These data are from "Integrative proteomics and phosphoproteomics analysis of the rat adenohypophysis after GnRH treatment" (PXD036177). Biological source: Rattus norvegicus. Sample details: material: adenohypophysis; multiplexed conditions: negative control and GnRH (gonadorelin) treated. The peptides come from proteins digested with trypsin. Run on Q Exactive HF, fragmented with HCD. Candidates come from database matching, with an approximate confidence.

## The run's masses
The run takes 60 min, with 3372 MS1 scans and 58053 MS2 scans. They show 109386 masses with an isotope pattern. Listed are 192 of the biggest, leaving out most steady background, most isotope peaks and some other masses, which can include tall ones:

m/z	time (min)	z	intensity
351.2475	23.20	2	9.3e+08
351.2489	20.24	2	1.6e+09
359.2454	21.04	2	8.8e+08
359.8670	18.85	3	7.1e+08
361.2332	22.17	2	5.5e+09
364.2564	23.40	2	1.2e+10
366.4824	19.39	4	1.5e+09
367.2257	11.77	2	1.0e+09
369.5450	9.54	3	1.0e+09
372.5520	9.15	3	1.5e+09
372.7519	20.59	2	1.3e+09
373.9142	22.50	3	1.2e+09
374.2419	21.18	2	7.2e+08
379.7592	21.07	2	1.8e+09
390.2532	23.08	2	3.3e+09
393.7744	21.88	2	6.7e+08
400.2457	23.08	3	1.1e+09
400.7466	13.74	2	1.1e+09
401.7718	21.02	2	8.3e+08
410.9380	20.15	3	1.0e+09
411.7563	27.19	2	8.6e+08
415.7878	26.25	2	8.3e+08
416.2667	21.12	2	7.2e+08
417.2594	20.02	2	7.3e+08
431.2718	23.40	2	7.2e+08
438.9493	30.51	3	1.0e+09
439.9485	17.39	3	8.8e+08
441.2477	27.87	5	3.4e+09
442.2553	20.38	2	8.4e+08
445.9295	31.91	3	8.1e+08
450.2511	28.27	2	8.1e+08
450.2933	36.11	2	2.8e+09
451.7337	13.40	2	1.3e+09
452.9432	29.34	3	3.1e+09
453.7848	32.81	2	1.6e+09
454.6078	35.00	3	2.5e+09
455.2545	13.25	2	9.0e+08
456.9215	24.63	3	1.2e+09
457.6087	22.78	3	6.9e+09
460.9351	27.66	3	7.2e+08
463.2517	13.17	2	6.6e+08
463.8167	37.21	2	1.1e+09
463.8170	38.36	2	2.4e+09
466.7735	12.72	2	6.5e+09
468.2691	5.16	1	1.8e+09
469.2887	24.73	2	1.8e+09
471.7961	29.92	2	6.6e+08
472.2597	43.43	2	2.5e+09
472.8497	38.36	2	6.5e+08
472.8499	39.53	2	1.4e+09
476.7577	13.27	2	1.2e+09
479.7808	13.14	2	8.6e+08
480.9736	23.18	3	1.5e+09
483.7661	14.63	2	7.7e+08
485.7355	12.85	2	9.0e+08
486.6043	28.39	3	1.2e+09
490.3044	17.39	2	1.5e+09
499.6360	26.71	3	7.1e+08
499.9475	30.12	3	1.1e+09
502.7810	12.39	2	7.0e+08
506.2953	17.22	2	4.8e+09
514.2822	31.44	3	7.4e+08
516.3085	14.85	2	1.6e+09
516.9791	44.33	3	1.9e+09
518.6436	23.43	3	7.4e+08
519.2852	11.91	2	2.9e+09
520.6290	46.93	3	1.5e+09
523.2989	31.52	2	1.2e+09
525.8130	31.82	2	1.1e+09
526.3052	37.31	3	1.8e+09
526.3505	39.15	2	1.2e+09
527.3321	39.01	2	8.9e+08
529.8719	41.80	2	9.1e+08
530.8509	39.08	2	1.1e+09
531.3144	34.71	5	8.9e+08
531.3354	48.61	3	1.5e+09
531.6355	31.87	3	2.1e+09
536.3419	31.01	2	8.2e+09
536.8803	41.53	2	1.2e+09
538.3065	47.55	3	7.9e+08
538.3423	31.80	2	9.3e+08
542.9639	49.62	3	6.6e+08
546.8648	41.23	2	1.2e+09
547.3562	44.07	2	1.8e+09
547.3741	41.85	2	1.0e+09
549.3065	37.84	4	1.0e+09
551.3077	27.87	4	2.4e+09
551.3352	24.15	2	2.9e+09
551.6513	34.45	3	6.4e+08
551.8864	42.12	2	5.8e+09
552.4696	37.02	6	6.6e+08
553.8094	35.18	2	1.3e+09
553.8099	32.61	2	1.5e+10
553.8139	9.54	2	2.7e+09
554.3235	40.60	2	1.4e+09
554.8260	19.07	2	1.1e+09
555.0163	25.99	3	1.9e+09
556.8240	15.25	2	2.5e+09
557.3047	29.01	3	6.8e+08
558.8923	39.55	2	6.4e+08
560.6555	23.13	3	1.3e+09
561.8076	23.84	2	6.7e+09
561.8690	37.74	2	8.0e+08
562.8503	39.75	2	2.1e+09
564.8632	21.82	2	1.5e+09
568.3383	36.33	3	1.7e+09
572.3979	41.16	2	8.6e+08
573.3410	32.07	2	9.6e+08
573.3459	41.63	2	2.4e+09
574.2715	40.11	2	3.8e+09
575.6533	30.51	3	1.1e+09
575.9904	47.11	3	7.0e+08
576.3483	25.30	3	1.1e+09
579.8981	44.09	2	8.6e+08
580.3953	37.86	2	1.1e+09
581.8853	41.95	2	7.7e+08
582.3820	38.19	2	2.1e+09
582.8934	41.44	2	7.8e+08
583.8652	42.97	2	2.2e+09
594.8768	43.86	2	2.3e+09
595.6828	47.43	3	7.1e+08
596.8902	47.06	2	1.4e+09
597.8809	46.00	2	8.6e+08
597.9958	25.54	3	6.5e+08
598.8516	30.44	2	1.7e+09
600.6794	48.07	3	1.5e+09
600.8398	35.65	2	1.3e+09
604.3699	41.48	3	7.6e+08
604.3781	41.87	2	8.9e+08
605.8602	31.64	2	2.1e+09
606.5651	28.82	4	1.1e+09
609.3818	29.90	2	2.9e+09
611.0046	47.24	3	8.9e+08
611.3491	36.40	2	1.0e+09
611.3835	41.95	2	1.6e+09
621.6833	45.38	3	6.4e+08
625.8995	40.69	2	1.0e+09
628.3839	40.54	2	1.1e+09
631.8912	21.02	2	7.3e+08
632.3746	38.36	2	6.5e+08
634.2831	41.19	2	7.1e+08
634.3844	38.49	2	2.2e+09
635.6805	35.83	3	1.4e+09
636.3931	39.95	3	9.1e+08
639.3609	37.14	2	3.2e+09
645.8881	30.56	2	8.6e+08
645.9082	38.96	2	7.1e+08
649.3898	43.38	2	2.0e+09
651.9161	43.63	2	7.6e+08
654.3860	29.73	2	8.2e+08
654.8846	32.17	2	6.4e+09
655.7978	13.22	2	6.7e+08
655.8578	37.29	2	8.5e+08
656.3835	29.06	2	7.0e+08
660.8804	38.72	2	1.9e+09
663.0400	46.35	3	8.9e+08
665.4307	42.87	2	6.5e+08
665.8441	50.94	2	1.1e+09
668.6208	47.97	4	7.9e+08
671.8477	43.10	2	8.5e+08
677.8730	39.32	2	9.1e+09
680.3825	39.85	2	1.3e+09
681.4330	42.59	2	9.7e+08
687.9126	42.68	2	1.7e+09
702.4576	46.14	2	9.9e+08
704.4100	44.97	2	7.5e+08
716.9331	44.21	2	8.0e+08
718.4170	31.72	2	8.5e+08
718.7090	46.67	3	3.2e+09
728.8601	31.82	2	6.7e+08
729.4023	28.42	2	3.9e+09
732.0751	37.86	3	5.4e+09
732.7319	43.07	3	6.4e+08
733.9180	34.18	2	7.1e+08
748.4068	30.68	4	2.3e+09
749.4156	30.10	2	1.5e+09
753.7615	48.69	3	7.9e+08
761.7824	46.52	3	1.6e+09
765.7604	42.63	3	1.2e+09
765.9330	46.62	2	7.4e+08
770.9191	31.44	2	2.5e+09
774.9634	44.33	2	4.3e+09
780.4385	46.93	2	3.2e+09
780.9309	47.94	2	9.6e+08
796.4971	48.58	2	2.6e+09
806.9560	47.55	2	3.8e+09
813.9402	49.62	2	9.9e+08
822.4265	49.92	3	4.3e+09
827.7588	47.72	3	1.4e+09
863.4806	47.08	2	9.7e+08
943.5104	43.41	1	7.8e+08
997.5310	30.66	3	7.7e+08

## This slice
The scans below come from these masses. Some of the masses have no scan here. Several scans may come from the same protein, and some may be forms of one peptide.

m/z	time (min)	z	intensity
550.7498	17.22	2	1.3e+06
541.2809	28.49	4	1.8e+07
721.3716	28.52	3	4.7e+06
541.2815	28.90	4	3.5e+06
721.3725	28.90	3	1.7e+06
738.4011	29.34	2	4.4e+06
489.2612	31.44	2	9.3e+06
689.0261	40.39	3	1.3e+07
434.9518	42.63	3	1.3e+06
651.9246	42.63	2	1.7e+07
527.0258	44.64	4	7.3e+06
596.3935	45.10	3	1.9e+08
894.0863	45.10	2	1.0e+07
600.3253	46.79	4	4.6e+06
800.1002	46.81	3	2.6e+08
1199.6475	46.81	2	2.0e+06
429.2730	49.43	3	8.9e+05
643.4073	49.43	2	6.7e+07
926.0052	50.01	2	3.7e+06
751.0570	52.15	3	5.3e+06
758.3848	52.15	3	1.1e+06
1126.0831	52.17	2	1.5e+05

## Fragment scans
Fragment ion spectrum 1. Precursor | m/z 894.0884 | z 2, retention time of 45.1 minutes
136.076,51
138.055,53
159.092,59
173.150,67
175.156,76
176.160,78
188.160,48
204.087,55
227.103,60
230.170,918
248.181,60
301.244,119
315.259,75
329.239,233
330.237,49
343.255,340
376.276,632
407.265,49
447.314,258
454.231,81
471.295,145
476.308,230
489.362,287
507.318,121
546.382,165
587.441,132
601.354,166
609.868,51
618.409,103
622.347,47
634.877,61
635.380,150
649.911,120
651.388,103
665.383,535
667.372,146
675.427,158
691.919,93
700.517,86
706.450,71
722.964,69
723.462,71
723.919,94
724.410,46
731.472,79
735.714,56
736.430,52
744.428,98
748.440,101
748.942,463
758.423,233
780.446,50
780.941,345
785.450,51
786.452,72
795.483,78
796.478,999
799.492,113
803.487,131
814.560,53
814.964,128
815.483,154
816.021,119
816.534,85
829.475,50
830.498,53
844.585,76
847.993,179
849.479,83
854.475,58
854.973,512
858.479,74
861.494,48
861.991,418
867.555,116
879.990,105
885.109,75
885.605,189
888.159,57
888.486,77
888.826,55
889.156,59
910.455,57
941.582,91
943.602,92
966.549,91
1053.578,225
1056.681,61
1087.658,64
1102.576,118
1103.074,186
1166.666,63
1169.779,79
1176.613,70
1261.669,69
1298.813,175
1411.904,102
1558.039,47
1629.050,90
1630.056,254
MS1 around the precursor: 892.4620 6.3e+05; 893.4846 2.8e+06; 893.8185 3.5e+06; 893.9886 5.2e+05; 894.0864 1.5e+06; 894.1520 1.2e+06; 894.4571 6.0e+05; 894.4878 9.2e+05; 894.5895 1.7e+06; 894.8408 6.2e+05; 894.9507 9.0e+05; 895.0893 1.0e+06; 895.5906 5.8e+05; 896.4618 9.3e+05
Sequence: [TMT6plex]-LK[TMT6plex]NELLEIK[TMT6plex] (prob. 0.99)
Protein: Synaptotagmin-like protein 4 (Sytl4, Q8VHQ7)
Fragment assignments: tag ion at 230.170, y1 at 376.276, b1 at 343.255, y2 at 489.362, b7 at 1298.813, b7++ at 649.911, y3 at 618.409, b8 at 1411.904, b4 at 943.602, b2 at 700.517, b6 at 1169.779, y5 at 844.585, a1 at 315.259, y8++ iso1 at 723.462, b8++ at 706.450, y8++ at 722.964, y7 at 1087.658, b5 at 1056.681, b3 at 814.560
Apparently also in the isolation window: [TMT6plex]-K[TMT6plex]PEQPYQWLSYQEVAK[TMT6plex] (3+, m/z 894.51): y2 at 447.314, y3 at 546.382, y4 at 675.427, y5 at 803.487, b4 at 941.582, y6 at 966.549, y7 at 1053.578, y8 at 1166.666

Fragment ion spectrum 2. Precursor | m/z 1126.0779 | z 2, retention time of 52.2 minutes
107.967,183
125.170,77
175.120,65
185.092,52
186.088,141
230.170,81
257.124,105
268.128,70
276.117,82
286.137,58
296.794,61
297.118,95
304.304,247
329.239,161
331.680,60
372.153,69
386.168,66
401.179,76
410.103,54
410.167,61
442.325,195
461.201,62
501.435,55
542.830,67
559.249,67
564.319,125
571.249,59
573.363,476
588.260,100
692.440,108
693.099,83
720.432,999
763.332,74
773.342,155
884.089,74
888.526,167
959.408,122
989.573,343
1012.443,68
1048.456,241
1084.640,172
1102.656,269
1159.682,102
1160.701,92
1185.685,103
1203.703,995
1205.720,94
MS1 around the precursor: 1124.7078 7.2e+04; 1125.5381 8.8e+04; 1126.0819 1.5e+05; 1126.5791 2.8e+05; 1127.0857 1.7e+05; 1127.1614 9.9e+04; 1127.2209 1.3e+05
Sequence: [TMT6plex]-VLMFPATLTPSTSSQGQADA (prob. 0.99)
Protein: Aftiphilin (Aftph, A0A8I5ZX25)
Fragment assignments: b4 at 720.432, b9 at 1203.703, b3 at 573.363, b7 at 989.573, b8 at 1102.656, y11 at 1048.456, b2 at 442.325, b8-H2O at 1084.640, b6 at 888.526, b1 at 329.239, int QG at 186.088, a4 at 692.440, int GQA at 257.124, b9-H2O at 1185.685, int PSTSSQ at 588.260, y3 at 276.117, tag ion at 230.170, int SQGQ at 401.179, y8 at 763.332, int GQAD at 372.153, y4-H2O at 386.168, y5 at 461.201, y6-H2O at 571.249, int PS at 185.092

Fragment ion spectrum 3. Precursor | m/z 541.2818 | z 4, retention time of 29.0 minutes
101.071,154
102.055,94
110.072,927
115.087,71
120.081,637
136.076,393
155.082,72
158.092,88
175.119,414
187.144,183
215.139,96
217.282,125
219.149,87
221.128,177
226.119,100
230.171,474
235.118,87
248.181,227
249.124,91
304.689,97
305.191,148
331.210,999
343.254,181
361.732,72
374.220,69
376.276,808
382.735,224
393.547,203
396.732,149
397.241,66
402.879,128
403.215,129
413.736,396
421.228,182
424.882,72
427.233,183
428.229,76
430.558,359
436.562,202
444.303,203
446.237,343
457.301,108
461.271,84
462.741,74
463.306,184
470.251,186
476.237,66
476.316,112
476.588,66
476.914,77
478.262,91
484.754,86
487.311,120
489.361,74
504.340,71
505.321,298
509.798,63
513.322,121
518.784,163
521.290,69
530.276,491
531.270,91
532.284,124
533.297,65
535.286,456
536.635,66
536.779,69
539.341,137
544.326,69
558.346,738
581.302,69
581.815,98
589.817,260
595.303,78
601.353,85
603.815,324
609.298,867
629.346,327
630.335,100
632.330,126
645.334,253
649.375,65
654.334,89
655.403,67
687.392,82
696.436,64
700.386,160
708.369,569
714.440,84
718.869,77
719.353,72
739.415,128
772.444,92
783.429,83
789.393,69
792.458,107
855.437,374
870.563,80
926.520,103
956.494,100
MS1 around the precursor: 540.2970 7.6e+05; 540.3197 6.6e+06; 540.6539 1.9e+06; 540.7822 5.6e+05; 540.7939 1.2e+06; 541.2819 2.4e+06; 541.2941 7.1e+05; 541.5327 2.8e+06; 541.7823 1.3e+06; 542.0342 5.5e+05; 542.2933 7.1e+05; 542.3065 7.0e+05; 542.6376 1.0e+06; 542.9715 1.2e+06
Sequence: [TMT6plex]-TLNPHYNHTFVYN[Deamidated]GVR (prob. 0.98)
Protein: Synaptotagmin-like protein 4 (Sytl4, Q8VHQ7)
Fragment assignments: y3 at 331.210, imm(H) at 110.072, y5 at 609.298, b3 at 558.346, imm(F) at 120.081, y6 at 708.369, tag ion at 230.171, b7++ at 535.286, y1 at 175.119, imm(Y) at 136.076, y7 at 855.437, y4 at 446.237, b8++ at 603.815, b9-H2O++ at 645.334, b2 at 444.303, b9+++ at 436.562, int TF-CO at 221.128, b5++ at 396.732, b8+++ iso1 at 403.215, b8+++ at 402.879, b5 at 792.458, y8 at 956.494, b6++ at 478.262, int TF at 249.124, b9++ at 654.334, y1-NH3 at 158.092, int PH at 235.118, b8-NH3++ at 595.303, b10-H2O++ at 718.869, y4-H2O at 428.229, precursor-H2O++++ at 536.779, b4 at 655.403

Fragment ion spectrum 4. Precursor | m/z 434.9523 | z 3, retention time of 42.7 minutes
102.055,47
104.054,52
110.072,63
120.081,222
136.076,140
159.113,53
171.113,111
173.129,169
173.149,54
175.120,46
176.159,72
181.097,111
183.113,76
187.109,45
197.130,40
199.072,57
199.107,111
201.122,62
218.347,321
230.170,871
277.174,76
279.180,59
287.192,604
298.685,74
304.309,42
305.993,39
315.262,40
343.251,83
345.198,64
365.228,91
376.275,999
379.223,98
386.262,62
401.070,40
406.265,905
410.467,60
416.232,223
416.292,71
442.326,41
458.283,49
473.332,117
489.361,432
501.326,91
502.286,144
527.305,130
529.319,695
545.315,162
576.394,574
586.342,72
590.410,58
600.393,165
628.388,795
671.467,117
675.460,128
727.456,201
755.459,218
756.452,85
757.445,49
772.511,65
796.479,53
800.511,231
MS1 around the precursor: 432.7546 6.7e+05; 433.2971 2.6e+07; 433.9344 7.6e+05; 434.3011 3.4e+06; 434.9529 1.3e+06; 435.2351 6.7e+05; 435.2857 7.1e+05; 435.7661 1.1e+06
Sequence: [TMT6plex]-GELVVSLK[TMT6plex] (prob. 0.99)
Protein: Synaptotagmin-like protein 4 (Sytl4, Q8VHQ7)
Fragment assignments: y1 at 376.275, tag ion at 230.170, b4 at 628.388, b3 at 529.319, b1 at 287.192, y3 at 576.394, y2 at 489.361, b2 at 416.232, b5 at 727.456, int SL-CO at 173.129, a4 at 600.393, y4 at 675.460, a3 at 501.326, int SL-H2O at 183.113, int SL at 201.122, int VS-CO at 159.113, b6-H2O at 796.479, imm(E) at 102.055, int VS at 187.109

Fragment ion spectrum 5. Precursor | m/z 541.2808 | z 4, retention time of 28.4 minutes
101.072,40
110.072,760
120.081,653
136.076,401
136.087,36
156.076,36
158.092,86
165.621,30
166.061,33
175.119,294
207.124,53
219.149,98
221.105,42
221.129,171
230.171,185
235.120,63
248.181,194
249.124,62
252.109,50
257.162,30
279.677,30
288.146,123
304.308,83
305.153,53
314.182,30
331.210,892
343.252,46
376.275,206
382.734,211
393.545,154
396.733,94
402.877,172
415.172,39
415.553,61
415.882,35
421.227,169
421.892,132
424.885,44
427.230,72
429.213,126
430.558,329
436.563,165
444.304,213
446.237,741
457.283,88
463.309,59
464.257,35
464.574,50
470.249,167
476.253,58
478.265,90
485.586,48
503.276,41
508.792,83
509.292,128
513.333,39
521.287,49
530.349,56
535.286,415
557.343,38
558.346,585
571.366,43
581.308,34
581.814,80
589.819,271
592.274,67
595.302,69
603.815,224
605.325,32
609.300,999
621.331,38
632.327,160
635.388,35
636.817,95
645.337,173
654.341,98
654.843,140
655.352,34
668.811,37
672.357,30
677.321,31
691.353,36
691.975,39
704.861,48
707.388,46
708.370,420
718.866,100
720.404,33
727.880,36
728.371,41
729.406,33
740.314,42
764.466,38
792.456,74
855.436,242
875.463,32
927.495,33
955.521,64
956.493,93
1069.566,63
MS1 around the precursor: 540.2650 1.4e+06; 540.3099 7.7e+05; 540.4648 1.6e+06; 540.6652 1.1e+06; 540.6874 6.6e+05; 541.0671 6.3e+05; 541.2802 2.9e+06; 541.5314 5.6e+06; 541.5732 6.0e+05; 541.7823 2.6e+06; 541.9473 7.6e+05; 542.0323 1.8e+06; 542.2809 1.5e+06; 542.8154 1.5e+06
Same precursor as scan 3. The peaks in common include that scan's b9+++, y1, y3, y4, y5, y6, y7 and y8.
Sequence: [TMT6plex]-TLNPHYNHTFVYN[Deamidated]GVR (prob. 0.99)
Protein: Synaptotagmin-like protein 4 (Sytl4, Q8VHQ7)
Fragment assignments: y5 at 609.300, y3 at 331.210, imm(H) at 110.072, y4 at 446.237, imm(F) at 120.081, b3 at 558.346, y6 at 708.370, b7++ at 535.286, imm(Y) at 136.076, y1 at 175.119, y7 at 855.436, b8++ at 603.815, b2 at 444.304, tag ion at 230.171, b9-H2O++ at 645.337, b8+++ at 402.877, int TF-CO at 221.129, b9+++ at 436.563, b9++ iso1 at 654.843, y4-NH3 at 429.213, b10-H2O++ at 718.866, b9++ at 654.341, b5++ at 396.733, y8 at 956.493, b6++ at 478.265, y1-NH3 at 158.092, b5 at 792.456, b8-NH3++ at 595.302, y5-NH3 at 592.274, b6 at 955.521, b7 at 1069.566, int PH at 235.120, int TF at 249.124, a3 at 530.349, y5++ at 305.153, int PH-CO at 207.124, int NH at 252.109, b10+++ at 485.586, int HYN at 415.172, a5 at 764.466, b10++ at 727.880, y11-NH3++ at 677.321, y3-NH3 at 314.182, y2-NH3 at 257.162

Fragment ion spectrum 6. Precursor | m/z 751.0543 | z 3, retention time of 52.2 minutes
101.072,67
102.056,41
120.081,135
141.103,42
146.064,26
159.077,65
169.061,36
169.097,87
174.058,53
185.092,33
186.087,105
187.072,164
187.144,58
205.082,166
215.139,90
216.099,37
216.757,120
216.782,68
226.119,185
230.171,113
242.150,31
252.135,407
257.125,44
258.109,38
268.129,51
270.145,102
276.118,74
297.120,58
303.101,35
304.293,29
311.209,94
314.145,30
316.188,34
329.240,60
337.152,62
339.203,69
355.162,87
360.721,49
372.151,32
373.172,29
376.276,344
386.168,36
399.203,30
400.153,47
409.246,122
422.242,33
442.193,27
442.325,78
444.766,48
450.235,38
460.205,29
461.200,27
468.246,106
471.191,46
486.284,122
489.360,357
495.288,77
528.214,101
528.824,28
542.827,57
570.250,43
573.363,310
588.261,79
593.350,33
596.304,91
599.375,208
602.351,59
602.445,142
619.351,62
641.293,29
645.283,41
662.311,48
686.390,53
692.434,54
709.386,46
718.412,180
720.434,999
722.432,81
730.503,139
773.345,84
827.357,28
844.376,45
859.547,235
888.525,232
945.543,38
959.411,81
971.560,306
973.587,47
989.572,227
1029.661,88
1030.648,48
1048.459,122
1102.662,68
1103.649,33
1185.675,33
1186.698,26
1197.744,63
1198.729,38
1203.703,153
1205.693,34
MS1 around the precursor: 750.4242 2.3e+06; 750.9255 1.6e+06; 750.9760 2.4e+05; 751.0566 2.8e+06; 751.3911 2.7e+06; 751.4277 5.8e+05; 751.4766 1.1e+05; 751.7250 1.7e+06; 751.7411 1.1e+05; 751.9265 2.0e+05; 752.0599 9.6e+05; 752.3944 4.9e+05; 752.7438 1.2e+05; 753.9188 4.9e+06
Same neutral mass as scan 2, at another charge and at about the same time. The peaks in common include that scan's b4, b6, b7, b8, b9, y3, y5 and y11.
Sequence: [TMT6plex]-VLMFPATLTPSTSSQGQADA (prob. 0.99)
Protein: Aftiphilin (Aftph, A0A8I5ZX25)
Fragment assignments: b4 at 720.434, int PAT-H2O at 252.135, b3 at 573.363, b7-H2O at 971.560, b6 at 888.525, b7 at 989.572, y2 at 205.082, y2-H2O at 187.072, b9 at 1203.703, imm(F) at 120.081, y11 at 1048.459, tag ion at 230.171, int PAT at 270.145, int PSTSSQ at 588.261, b2 at 442.325, y3 at 276.118, b8 at 1102.662, imm(Q) at 101.072, b1 at 329.240, a4 at 692.434, int GQA at 257.125, y3-H2O at 258.109, y4-H2O at 386.168, int TLT at 316.188, int GQAD at 372.151, int QGQ at 314.145, int PSTSS at 460.205, int PSTS at 373.172, y5 at 461.200

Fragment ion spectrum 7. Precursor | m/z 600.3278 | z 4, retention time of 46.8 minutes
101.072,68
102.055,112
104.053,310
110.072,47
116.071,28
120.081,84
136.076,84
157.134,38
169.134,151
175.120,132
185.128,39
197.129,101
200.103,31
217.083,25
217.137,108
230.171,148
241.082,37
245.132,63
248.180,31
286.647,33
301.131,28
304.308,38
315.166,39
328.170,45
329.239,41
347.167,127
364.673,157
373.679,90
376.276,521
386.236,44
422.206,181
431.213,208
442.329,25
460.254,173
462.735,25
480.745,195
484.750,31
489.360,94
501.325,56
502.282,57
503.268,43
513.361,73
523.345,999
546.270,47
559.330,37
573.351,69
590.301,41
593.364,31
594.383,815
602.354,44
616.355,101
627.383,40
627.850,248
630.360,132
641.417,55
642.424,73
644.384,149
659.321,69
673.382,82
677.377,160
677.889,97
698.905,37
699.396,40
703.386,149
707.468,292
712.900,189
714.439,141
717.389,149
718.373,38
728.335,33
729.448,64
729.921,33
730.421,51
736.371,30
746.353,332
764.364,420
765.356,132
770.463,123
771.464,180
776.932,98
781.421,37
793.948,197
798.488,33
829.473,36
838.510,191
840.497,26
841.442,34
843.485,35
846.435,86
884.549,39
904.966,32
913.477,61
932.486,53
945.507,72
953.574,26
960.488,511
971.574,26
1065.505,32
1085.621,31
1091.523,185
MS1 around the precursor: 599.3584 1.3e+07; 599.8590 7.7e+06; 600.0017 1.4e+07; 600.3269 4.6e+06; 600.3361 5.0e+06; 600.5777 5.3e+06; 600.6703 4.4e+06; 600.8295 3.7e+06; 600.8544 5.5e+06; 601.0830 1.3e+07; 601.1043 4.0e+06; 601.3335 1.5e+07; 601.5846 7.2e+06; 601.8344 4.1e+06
Sequence: [TMT6plex]-SVIDLRPEDVAQESGILGDR (prob. 0.99)
Protein: Synaptotagmin-like protein 4 (Sytl4, Q8VHQ7)
Fragment assignments: b9++ at 627.850, b11++ at 712.900, y4 at 460.254, b10++ at 677.377, b4 at 644.384, y7 at 717.389, tag ion at 230.171, y1 at 175.120, y6 at 630.360, y3 at 347.167, imm(E) at 102.055, b12++ at 776.932, y8 at 846.435, imm(Q) at 101.072, b15++ at 913.477, b13++ at 841.442, b15-NH3++ at 904.966
Apparently also in the isolation window: [TMT6plex]-VTEGLTDVILYHQPDDK[TMT6plex] (4+, m/z 601.08): y1 at 376.276, b3 at 559.330, b4 at 616.355, y4 at 703.386, b7 at 945.507

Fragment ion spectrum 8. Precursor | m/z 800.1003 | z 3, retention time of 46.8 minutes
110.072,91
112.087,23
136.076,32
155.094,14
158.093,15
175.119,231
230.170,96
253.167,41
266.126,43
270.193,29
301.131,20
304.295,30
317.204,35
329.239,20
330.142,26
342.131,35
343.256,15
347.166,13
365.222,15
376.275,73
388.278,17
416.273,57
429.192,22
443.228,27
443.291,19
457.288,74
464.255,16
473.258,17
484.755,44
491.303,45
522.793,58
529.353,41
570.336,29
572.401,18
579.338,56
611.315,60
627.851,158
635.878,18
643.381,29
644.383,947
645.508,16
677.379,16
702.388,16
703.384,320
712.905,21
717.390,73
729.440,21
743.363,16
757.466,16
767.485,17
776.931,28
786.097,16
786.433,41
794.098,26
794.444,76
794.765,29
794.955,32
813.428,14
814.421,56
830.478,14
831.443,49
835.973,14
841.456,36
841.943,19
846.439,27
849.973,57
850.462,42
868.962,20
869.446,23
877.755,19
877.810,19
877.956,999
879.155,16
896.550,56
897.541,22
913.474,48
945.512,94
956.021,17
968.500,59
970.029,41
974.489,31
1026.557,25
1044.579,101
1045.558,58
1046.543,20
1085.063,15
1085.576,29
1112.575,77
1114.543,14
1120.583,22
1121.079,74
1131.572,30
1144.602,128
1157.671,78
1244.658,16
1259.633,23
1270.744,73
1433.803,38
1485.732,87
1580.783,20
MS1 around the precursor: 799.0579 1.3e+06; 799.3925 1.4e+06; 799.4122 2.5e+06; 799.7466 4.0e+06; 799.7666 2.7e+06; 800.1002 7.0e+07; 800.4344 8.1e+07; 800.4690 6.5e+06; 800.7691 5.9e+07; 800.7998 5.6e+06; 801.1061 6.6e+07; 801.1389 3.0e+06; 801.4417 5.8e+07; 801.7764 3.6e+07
Same neutral mass as scan 7, in a different charge state and at about the same time. Recurring here: scan 7's b11++, b12++, b13++, b15++, y1, y3, y7 and y8.
Sequence: [TMT6plex]-SVIDLRPEDVAQESGILGDR (prob. 0.99)
Protein: Synaptotagmin-like protein 4 (Sytl4, Q8VHQ7)
Fragment assignments: y16++ at 877.956, b4 at 644.383, y1 at 175.119, b9++ at 627.851, y11 at 1144.602, tag ion at 230.170, y14 at 1485.732, b19++ at 1112.575, b6++ at 457.288, y7 at 717.390, b2 at 416.273, b6-NH3 at 896.550, b15++ at 913.474, b3 at 529.353, b16++ at 970.029, b13++ at 841.456, int PED at 342.131, b1 at 317.204, y9 at 974.489, int LR at 270.193, b8++ at 570.336, b12++ at 776.931, y4-NH3 at 443.228, y8 at 846.439, y3-NH3 at 330.142, precursor-H2O+++ at 794.098, b17++ at 1026.557, y12 at 1259.633, imm(R-NH3) at 112.087, y16-NH3++ at 869.446, b11++ at 712.905, b18-NH3++ at 1046.543, y16-H2O++ at 868.962, a2 at 388.278, b5 at 757.466, b10++ at 677.379, y14++ at 743.363, y1-NH3 at 158.093, y3 at 347.166

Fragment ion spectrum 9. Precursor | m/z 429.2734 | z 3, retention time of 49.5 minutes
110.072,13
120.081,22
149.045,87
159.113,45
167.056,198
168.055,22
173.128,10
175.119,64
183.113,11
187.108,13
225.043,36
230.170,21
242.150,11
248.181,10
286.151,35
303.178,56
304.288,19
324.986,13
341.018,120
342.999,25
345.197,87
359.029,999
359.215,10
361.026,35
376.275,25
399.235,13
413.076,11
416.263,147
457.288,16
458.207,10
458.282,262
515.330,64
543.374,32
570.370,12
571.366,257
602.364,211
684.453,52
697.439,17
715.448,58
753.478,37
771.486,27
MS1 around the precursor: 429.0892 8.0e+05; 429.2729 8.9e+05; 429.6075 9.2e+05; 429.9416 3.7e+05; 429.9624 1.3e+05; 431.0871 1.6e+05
Sequence: [TMT6plex]-DLILSVLQR (prob. 0.99)
Protein: Synaptotagmin-like protein 4 (Sytl4, Q8VHQ7)
Fragment assignments: b2 at 458.282, b3 at 571.366, y5 at 602.364, y3 at 416.263, b1 at 345.197, y1 at 175.119, y4 at 515.330, y6 at 715.448, y2 at 303.178, b4 at 684.453, int SV-CO at 159.113, b5-H2O at 753.478, y2-NH3 at 286.151, a3 at 543.374, b5 at 771.486, tag ion at 230.170, y6-H2O at 697.439, int SV at 187.108, y3-NH3 at 399.235, int LQ at 242.150

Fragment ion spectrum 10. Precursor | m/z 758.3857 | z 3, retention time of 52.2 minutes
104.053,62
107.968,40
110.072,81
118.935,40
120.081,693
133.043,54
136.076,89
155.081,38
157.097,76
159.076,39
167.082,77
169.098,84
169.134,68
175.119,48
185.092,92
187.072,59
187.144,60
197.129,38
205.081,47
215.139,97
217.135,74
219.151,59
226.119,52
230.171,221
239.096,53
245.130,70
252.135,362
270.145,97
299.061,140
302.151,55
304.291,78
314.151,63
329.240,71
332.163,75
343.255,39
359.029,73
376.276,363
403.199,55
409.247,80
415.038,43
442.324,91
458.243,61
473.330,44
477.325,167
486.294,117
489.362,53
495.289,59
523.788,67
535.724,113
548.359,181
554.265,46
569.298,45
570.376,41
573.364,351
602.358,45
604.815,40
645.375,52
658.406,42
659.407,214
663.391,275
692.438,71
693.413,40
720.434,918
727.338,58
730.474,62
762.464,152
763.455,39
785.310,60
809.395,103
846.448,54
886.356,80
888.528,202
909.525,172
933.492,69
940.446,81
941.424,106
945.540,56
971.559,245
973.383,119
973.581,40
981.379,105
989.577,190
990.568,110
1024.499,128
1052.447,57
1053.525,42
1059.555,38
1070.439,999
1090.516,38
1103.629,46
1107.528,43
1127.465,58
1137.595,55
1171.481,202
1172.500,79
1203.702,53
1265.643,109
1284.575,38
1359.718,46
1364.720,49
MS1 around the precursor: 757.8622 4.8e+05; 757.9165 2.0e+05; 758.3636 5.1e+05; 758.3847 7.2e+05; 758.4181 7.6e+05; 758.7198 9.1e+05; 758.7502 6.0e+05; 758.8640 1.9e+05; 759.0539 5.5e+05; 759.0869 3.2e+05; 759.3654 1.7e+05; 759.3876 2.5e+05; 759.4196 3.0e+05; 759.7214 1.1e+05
Against scan 2, this peptide measures about 21.99 Da heavier. The peaks in common include that scan's b1, b2, b3, b4, b6, b7 and b9. Shifted by that mass: scan 2's y8 to 785.310, y11 to 1070.439.
Sequence: [TMT6plex]-VLMFPATLTPSTSSQGQADA plus a sodium ion in place of a proton (+21.982 Da), site not determined (prob. 0.90)
Protein: Aftiphilin (Aftph, A0A8I5ZX25)
Fragment assignments: y11 at 1070.439, b4 at 720.434, imm(F) at 120.081, int PAT-H2O at 252.135, b3 at 573.364, b7-H2O at 971.559, tag ion at 230.171, b6 at 888.528, y12 at 1171.481, b7 at 989.577, y10 at 973.383, int PAT at 270.145, b2 at 442.324, y9 at 886.356, a4 at 692.438, b1 at 329.240, imm(M) at 104.053, y8 at 785.310, b9 at 1203.702, y13 at 1284.575

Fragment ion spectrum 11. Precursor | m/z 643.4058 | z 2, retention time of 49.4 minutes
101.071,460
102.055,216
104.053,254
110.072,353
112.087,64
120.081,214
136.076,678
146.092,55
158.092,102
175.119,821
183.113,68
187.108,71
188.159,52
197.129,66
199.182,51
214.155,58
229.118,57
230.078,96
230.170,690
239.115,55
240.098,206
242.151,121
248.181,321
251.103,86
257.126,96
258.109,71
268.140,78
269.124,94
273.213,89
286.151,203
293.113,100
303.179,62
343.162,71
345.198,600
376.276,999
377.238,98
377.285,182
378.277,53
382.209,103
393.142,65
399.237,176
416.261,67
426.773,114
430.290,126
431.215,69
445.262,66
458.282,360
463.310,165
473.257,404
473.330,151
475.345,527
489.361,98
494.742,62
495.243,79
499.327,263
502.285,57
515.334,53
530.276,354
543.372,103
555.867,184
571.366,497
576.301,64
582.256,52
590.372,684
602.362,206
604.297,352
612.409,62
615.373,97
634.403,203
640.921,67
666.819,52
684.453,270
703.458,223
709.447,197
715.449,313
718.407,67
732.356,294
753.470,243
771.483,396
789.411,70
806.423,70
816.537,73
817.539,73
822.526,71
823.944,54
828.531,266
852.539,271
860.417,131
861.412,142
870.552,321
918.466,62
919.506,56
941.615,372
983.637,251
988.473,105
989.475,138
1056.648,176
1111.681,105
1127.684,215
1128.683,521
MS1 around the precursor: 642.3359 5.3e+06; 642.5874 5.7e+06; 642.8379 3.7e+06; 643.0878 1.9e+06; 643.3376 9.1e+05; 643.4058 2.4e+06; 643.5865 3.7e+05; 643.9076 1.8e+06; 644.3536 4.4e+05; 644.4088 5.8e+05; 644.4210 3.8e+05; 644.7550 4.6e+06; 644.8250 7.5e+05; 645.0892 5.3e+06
The same neutral mass as scan 9, in a different charge state and at about the same time. Recurring here: that scan's b4, b5, y1, y2, y3, y4, y5 and y6.
Sequence: [TMT6plex]-DLILSVLQR (prob. 0.99)
Protein: Synaptotagmin-like protein 4 (Sytl4, Q8VHQ7)
Fragment assignments: y1 at 175.119, tag ion at 230.170, b1 at 345.198, b3 at 571.366, imm(Q) at 101.071, b5 at 771.483, y8 at 941.615, b2 at 458.282, b6 at 870.552, y6 at 715.449, b6-H2O at 852.539, b4 at 684.453, y7 at 828.531, b7 at 983.637, b5-H2O at 753.470, y5 at 602.362, precursor-H2O++ at 634.403, y2-NH3 at 286.151, y3-NH3 at 399.237, a2 at 430.290, a3 at 543.372, y1-NH3 at 158.092, y3 at 416.261, imm(R-NH3) at 112.087, y2 at 303.179, y4 at 515.334
Apparently also in the isolation window: [TMT6plex]-DQMQQQLNDYEQLLDVK[TMT6plex] (4+, m/z 642.34): y1 at 376.276, b2 at 473.257, y2 at 475.345, y3 at 590.372, b3 at 604.297, y4 at 703.458, b4 at 732.356, y5 at 816.537, b5 at 860.417, b6 at 988.473

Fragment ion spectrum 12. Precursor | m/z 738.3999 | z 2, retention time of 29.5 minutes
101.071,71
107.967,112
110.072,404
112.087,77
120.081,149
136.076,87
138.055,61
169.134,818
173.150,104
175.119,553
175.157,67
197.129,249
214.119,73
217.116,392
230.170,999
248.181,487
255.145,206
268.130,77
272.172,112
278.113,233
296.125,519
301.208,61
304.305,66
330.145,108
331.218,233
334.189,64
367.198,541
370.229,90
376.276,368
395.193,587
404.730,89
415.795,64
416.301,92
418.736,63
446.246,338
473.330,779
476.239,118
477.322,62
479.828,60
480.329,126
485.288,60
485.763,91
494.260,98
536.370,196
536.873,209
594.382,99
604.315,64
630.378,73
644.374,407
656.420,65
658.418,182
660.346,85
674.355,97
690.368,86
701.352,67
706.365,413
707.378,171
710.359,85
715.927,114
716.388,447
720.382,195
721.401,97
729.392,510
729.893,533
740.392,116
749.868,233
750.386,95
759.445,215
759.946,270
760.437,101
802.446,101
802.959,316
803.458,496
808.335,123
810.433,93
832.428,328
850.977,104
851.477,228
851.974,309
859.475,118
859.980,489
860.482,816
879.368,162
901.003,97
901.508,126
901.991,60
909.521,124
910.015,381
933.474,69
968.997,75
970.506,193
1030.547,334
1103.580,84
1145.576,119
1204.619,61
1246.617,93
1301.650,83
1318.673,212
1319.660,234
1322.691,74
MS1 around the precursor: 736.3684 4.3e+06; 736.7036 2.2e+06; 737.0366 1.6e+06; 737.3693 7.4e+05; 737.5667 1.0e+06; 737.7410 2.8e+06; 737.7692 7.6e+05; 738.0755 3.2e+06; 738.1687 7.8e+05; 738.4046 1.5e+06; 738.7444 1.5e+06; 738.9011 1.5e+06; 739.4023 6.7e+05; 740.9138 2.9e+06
Sequence: [TMT6plex]-TDGTLDTLGTPR (prob. 0.99)
Protein: Aftiphilin (Aftph, A0A8I5ZX25)
Fragment assignments: tag ion at 230.170, y1 at 175.119, precursor-NH3++ at 729.893, precursor-H2O++ at 729.392, y6 at 644.374, b2 at 446.246, y10 at 1030.547, b6 at 832.428, b1 at 331.218, y2-NH3 at 255.145, y11 at 1145.576, y2 at 272.172, b9 at 1103.580, imm(R-NH3) at 112.087, b7 at 933.474, b4 at 604.315, b10 at 1204.619

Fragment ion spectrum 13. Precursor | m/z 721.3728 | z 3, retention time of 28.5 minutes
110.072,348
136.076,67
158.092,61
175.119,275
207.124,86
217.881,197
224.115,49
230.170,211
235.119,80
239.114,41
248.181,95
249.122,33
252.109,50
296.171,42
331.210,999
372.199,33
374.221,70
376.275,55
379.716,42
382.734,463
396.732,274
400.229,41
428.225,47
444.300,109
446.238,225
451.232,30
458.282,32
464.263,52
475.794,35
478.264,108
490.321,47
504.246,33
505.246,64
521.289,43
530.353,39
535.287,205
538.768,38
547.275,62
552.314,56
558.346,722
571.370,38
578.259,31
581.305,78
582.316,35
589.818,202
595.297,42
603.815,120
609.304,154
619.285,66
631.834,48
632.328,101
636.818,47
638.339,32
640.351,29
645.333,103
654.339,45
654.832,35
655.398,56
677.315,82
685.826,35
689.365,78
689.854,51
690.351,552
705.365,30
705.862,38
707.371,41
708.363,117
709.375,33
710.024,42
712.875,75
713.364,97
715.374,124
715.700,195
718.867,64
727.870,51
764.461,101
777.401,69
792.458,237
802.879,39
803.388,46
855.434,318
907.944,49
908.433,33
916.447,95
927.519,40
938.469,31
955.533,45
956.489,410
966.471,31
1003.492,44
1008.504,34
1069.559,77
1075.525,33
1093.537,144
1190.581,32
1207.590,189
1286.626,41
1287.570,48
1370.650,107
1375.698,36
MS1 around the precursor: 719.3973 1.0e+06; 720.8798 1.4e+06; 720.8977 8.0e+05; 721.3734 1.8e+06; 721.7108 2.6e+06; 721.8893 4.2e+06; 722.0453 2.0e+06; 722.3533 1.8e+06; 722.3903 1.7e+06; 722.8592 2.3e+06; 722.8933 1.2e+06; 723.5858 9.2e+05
Same neutral mass as scan 3, at another charge and at about the same time. Shared peaks include scan 3's b9++, y1, y3, y4, y5, y6, y7 and y8.
Sequence: [TMT6plex]-TLNPHYNHTFVYN[Deamidated]GVR (prob. 0.99)
Protein: Synaptotagmin-like protein 4 (Sytl4, Q8VHQ7)
Fragment assignments: y3 at 331.210, b3 at 558.346, y8 at 956.489, imm(H) at 110.072, y7 at 855.434, y1 at 175.119, b5++ at 396.732, b5 at 792.458, y4 at 446.238, tag ion at 230.170, b7++ at 535.287, precursor-NH3+++ at 715.700, y10 at 1207.590, y5 at 609.304, y9 at 1093.537, precursor-H2O+++ at 715.374, b8++ at 603.815, y6 at 708.363, b2 at 444.300, b6++ at 478.264, y11 at 1370.650, b9-H2O++ at 645.333, a5 at 764.461, b13++ at 916.447, int PH-CO at 207.124, y11-NH3++ at 677.315, int PH at 235.119, b7 at 1069.559, b11++ at 777.401, imm(Y) at 136.076, b10-H2O++ at 718.867, y9++ at 547.275, y1-NH3 at 158.092, b4 at 655.398, b10++ at 727.870, int NH at 252.109, b13-NH3++ at 907.944, int NH-CO at 224.115, y7++ at 428.225, y13++ iso1 at 803.388, b6 at 955.533, b9++ at 654.339, b8-NH3++ at 595.297, int HT at 239.114, y13++ at 802.879, a3 at 530.353, y9-NH3++ at 538.768, y11++ at 685.826, int TF at 249.122, y9-H2O at 1075.525, y10-NH3 at 1190.581, y8-H2O at 938.469

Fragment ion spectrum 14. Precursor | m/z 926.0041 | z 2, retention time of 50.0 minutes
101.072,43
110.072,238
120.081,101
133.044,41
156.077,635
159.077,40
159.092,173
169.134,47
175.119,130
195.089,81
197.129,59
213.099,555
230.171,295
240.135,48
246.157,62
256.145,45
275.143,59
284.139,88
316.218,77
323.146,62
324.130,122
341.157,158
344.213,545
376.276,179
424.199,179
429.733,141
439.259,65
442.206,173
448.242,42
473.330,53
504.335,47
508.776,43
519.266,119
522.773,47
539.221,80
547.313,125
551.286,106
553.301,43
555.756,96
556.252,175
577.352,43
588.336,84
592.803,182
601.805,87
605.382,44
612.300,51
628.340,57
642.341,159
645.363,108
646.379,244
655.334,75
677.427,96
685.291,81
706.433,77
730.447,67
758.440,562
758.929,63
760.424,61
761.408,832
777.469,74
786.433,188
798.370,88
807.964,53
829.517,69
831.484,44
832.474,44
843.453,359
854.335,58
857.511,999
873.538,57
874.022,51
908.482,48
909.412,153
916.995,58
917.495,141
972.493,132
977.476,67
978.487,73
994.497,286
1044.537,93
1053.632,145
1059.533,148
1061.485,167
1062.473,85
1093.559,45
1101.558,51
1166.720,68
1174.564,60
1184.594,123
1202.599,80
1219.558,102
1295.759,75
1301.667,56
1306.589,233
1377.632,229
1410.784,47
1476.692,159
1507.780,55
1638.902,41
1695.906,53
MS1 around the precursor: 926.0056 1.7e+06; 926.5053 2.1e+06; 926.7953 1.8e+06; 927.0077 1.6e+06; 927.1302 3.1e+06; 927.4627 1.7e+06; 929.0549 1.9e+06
Sequence: [TMT6plex]-NPFGLVPVLENTQGH (prob. 0.99)
Protein: Glutathione S-transferase omega-1 (Gsto1, Q9Z339)
Fragment assignments: b6 at 857.511, y1 at 156.077, b5 at 758.440, y2 at 213.099, b1 at 344.213, tag ion at 230.171, y9 at 994.497, imm(H) at 110.072, y4-H2O at 424.199, y5 at 556.252, y4 at 442.206, y3 at 341.157, b8 at 1053.632, precursor-NH3++ at 917.495, y3-NH3 at 324.130, b4 at 645.363, imm(F) at 120.081, y7 at 798.370, b3 at 588.336, y6 at 685.291, y2-H2O at 195.089, y5-NH3 at 539.221, a1 at 316.218, b10 at 1295.759, y9-NH3 iso1 at 978.487, a6 at 829.517, b9 at 1166.720, y9-NH3 at 977.476, a5 at 730.447, int PVLE at 439.259, y3-H2O at 323.146, int VP at 197.129, precursor-H2O++ at 916.995, y14 at 1507.780, int VP-CO at 169.134, y10 at 1093.559, imm(Q) at 101.072, int PVLEN at 553.301, b13 at 1638.902

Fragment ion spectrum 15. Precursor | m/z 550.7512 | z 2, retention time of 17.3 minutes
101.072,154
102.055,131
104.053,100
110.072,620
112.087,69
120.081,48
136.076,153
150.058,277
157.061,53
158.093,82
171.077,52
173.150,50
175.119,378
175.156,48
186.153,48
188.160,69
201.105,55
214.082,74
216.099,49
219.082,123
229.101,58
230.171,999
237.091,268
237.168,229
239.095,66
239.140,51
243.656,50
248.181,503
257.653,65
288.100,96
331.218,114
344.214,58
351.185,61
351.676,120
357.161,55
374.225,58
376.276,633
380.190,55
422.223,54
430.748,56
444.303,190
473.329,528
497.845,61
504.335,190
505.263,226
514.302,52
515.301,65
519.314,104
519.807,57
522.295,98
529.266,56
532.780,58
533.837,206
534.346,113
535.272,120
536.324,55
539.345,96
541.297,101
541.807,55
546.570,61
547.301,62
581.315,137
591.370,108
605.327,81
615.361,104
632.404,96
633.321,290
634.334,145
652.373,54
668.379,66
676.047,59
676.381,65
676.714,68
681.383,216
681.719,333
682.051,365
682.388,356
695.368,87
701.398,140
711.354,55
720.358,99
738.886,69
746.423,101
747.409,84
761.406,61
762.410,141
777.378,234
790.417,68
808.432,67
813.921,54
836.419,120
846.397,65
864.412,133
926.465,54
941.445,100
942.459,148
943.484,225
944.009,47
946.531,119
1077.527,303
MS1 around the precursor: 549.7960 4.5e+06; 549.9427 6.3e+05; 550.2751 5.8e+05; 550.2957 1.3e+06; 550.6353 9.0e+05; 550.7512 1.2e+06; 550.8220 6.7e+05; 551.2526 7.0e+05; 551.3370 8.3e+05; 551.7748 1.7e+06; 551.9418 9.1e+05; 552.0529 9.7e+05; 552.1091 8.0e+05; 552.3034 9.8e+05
Sequence: [TMT6plex]-GSMQSGSSM (prob. 0.90)
Protein: Synaptotagmin-like protein 4 (Sytl4, Q8VHQ7)
Fragment assignments: tag ion at 230.171, b4 at 633.321, y1 at 150.058, y2 at 237.091, b6 at 777.378, b3 at 505.263, imm(Q) at 101.072, b7 at 864.412, y2-H2O at 219.082, a7 at 836.419, imm(M) at 104.053, b5 at 720.358, a4 at 605.327, b7-H2O at 846.397, b2 at 374.225

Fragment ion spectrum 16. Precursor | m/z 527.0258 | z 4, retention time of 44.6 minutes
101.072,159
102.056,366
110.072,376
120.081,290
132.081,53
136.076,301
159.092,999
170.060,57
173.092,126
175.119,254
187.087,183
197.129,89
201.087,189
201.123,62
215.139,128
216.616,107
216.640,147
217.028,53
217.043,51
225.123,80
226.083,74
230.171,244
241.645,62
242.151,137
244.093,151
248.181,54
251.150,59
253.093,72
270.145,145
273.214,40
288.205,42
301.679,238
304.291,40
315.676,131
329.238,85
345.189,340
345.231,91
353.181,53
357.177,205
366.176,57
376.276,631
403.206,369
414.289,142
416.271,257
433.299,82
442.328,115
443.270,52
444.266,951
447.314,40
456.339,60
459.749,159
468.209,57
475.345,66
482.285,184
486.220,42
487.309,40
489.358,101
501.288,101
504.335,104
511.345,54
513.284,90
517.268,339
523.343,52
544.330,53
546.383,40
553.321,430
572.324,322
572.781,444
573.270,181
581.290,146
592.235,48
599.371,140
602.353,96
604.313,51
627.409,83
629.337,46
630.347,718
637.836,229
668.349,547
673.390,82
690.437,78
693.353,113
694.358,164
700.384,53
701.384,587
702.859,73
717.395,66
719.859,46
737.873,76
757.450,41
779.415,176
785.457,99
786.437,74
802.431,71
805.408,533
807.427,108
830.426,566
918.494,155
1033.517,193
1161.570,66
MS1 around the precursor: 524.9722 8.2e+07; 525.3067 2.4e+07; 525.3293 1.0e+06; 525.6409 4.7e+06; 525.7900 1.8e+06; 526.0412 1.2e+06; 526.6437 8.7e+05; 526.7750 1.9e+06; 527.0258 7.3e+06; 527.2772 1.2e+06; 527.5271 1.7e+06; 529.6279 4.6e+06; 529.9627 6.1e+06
Sequence: [TMT6plex]-DVWAELQDIHDAHGLR selected as M+1 (prob. 0.98)
Protein: Aftiphilin (Aftph, A0A8I5ZX25)
Fragment assignments: imm(W) at 159.092, b2 at 444.266, b3 at 630.347, b4 at 701.384, b5 at 830.426, y6 at 668.349, y7 at 805.408, y10-NH3++ at 572.781, y5 at 553.321, imm(H) at 110.072, y7++ at 403.206, imm(E) at 102.056, y9++ at 517.268, a2 at 416.271, y1 at 175.119, tag ion at 230.171, y11++ at 637.836, int LQD at 357.177, y9 at 1033.517, int AE at 201.087, y4 at 482.285, y8++ at 459.749, imm(Q) at 101.072, y8 at 918.494, int QD at 244.093, y10++ at 581.290, int LQ at 242.151, int AE-CO at 173.092, y12-H2O++ at 693.353, a3 at 602.353, a4 at 673.390, y13++ at 737.873, int HD at 253.093, a5 at 802.431, y10 at 1161.570, y4++ at 241.645, int IH at 251.150, int DIH at 366.176, int ELQD at 486.220, y2 at 288.205

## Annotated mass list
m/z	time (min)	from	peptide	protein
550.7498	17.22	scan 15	[TMT6plex]-GSMQSGSSM	Sytl4
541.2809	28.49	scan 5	[TMT6plex]-TLNPHYNHTFVYN[Deamidated]GVR	Sytl4
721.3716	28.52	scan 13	[TMT6plex]-TLNPHYNHTFVYN[Deamidated]GVR	Sytl4
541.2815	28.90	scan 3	[TMT6plex]-TLNPHYNHTFVYN[Deamidated]GVR	Sytl4
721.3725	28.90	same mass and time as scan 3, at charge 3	[TMT6plex]-TLNPHYNHTFVYN[Deamidated]GVR	Sytl4
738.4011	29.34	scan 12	[TMT6plex]-TDGTLDTLGTPR	Aftph
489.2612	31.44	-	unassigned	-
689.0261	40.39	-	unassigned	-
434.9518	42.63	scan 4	[TMT6plex]-GELVVSLK[TMT6plex]	Sytl4
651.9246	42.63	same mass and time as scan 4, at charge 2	[TMT6plex]-GELVVSLK[TMT6plex]	Sytl4
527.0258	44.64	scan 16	[TMT6plex]-DVWAELQDIHDAHGLR selected as M+1	Aftph
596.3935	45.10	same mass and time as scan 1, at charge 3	[TMT6plex]-LK[TMT6plex]NELLEIK[TMT6plex]	Sytl4
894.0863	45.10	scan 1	[TMT6plex]-LK[TMT6plex]NELLEIK[TMT6plex]	Sytl4
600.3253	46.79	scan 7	[TMT6plex]-SVIDLRPEDVAQESGILGDR	Sytl4
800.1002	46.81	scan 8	[TMT6plex]-SVIDLRPEDVAQESGILGDR	Sytl4
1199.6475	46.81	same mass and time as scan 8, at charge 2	[TMT6plex]-SVIDLRPEDVAQESGILGDR	Sytl4
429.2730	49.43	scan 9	[TMT6plex]-DLILSVLQR	Sytl4
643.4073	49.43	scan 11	[TMT6plex]-DLILSVLQR	Sytl4
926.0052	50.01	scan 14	[TMT6plex]-NPFGLVPVLENTQGH	Gsto1
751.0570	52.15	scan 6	[TMT6plex]-VLMFPATLTPSTSSQGQADA	Aftph
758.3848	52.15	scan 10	[TMT6plex]-VLMFPATLTPSTSSQGQADA plus a sodium ion in place of a proton (+21.982 Da), site not determined	Aftph
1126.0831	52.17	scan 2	[TMT6plex]-VLMFPATLTPSTSSQGQADA	Aftph

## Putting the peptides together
- Scans 1, 3, 4, 5, 7, 8, 9, 11, 13 and 15: 6 peptides of Synaptotagmin-like protein 4 (Sytl4, Q8VHQ7). These scans cover residues 16-24, 39-47, 274-293, 328-336, 498-505 and 574-589 of its 672 residues.
- Scans 2, 6, 10, 12 and 16: 3 peptides of Aftiphilin (Aftph, A0A8I5ZX25). These scans cover residues 605-616, 697-712 and 943-962 of its 962 residues.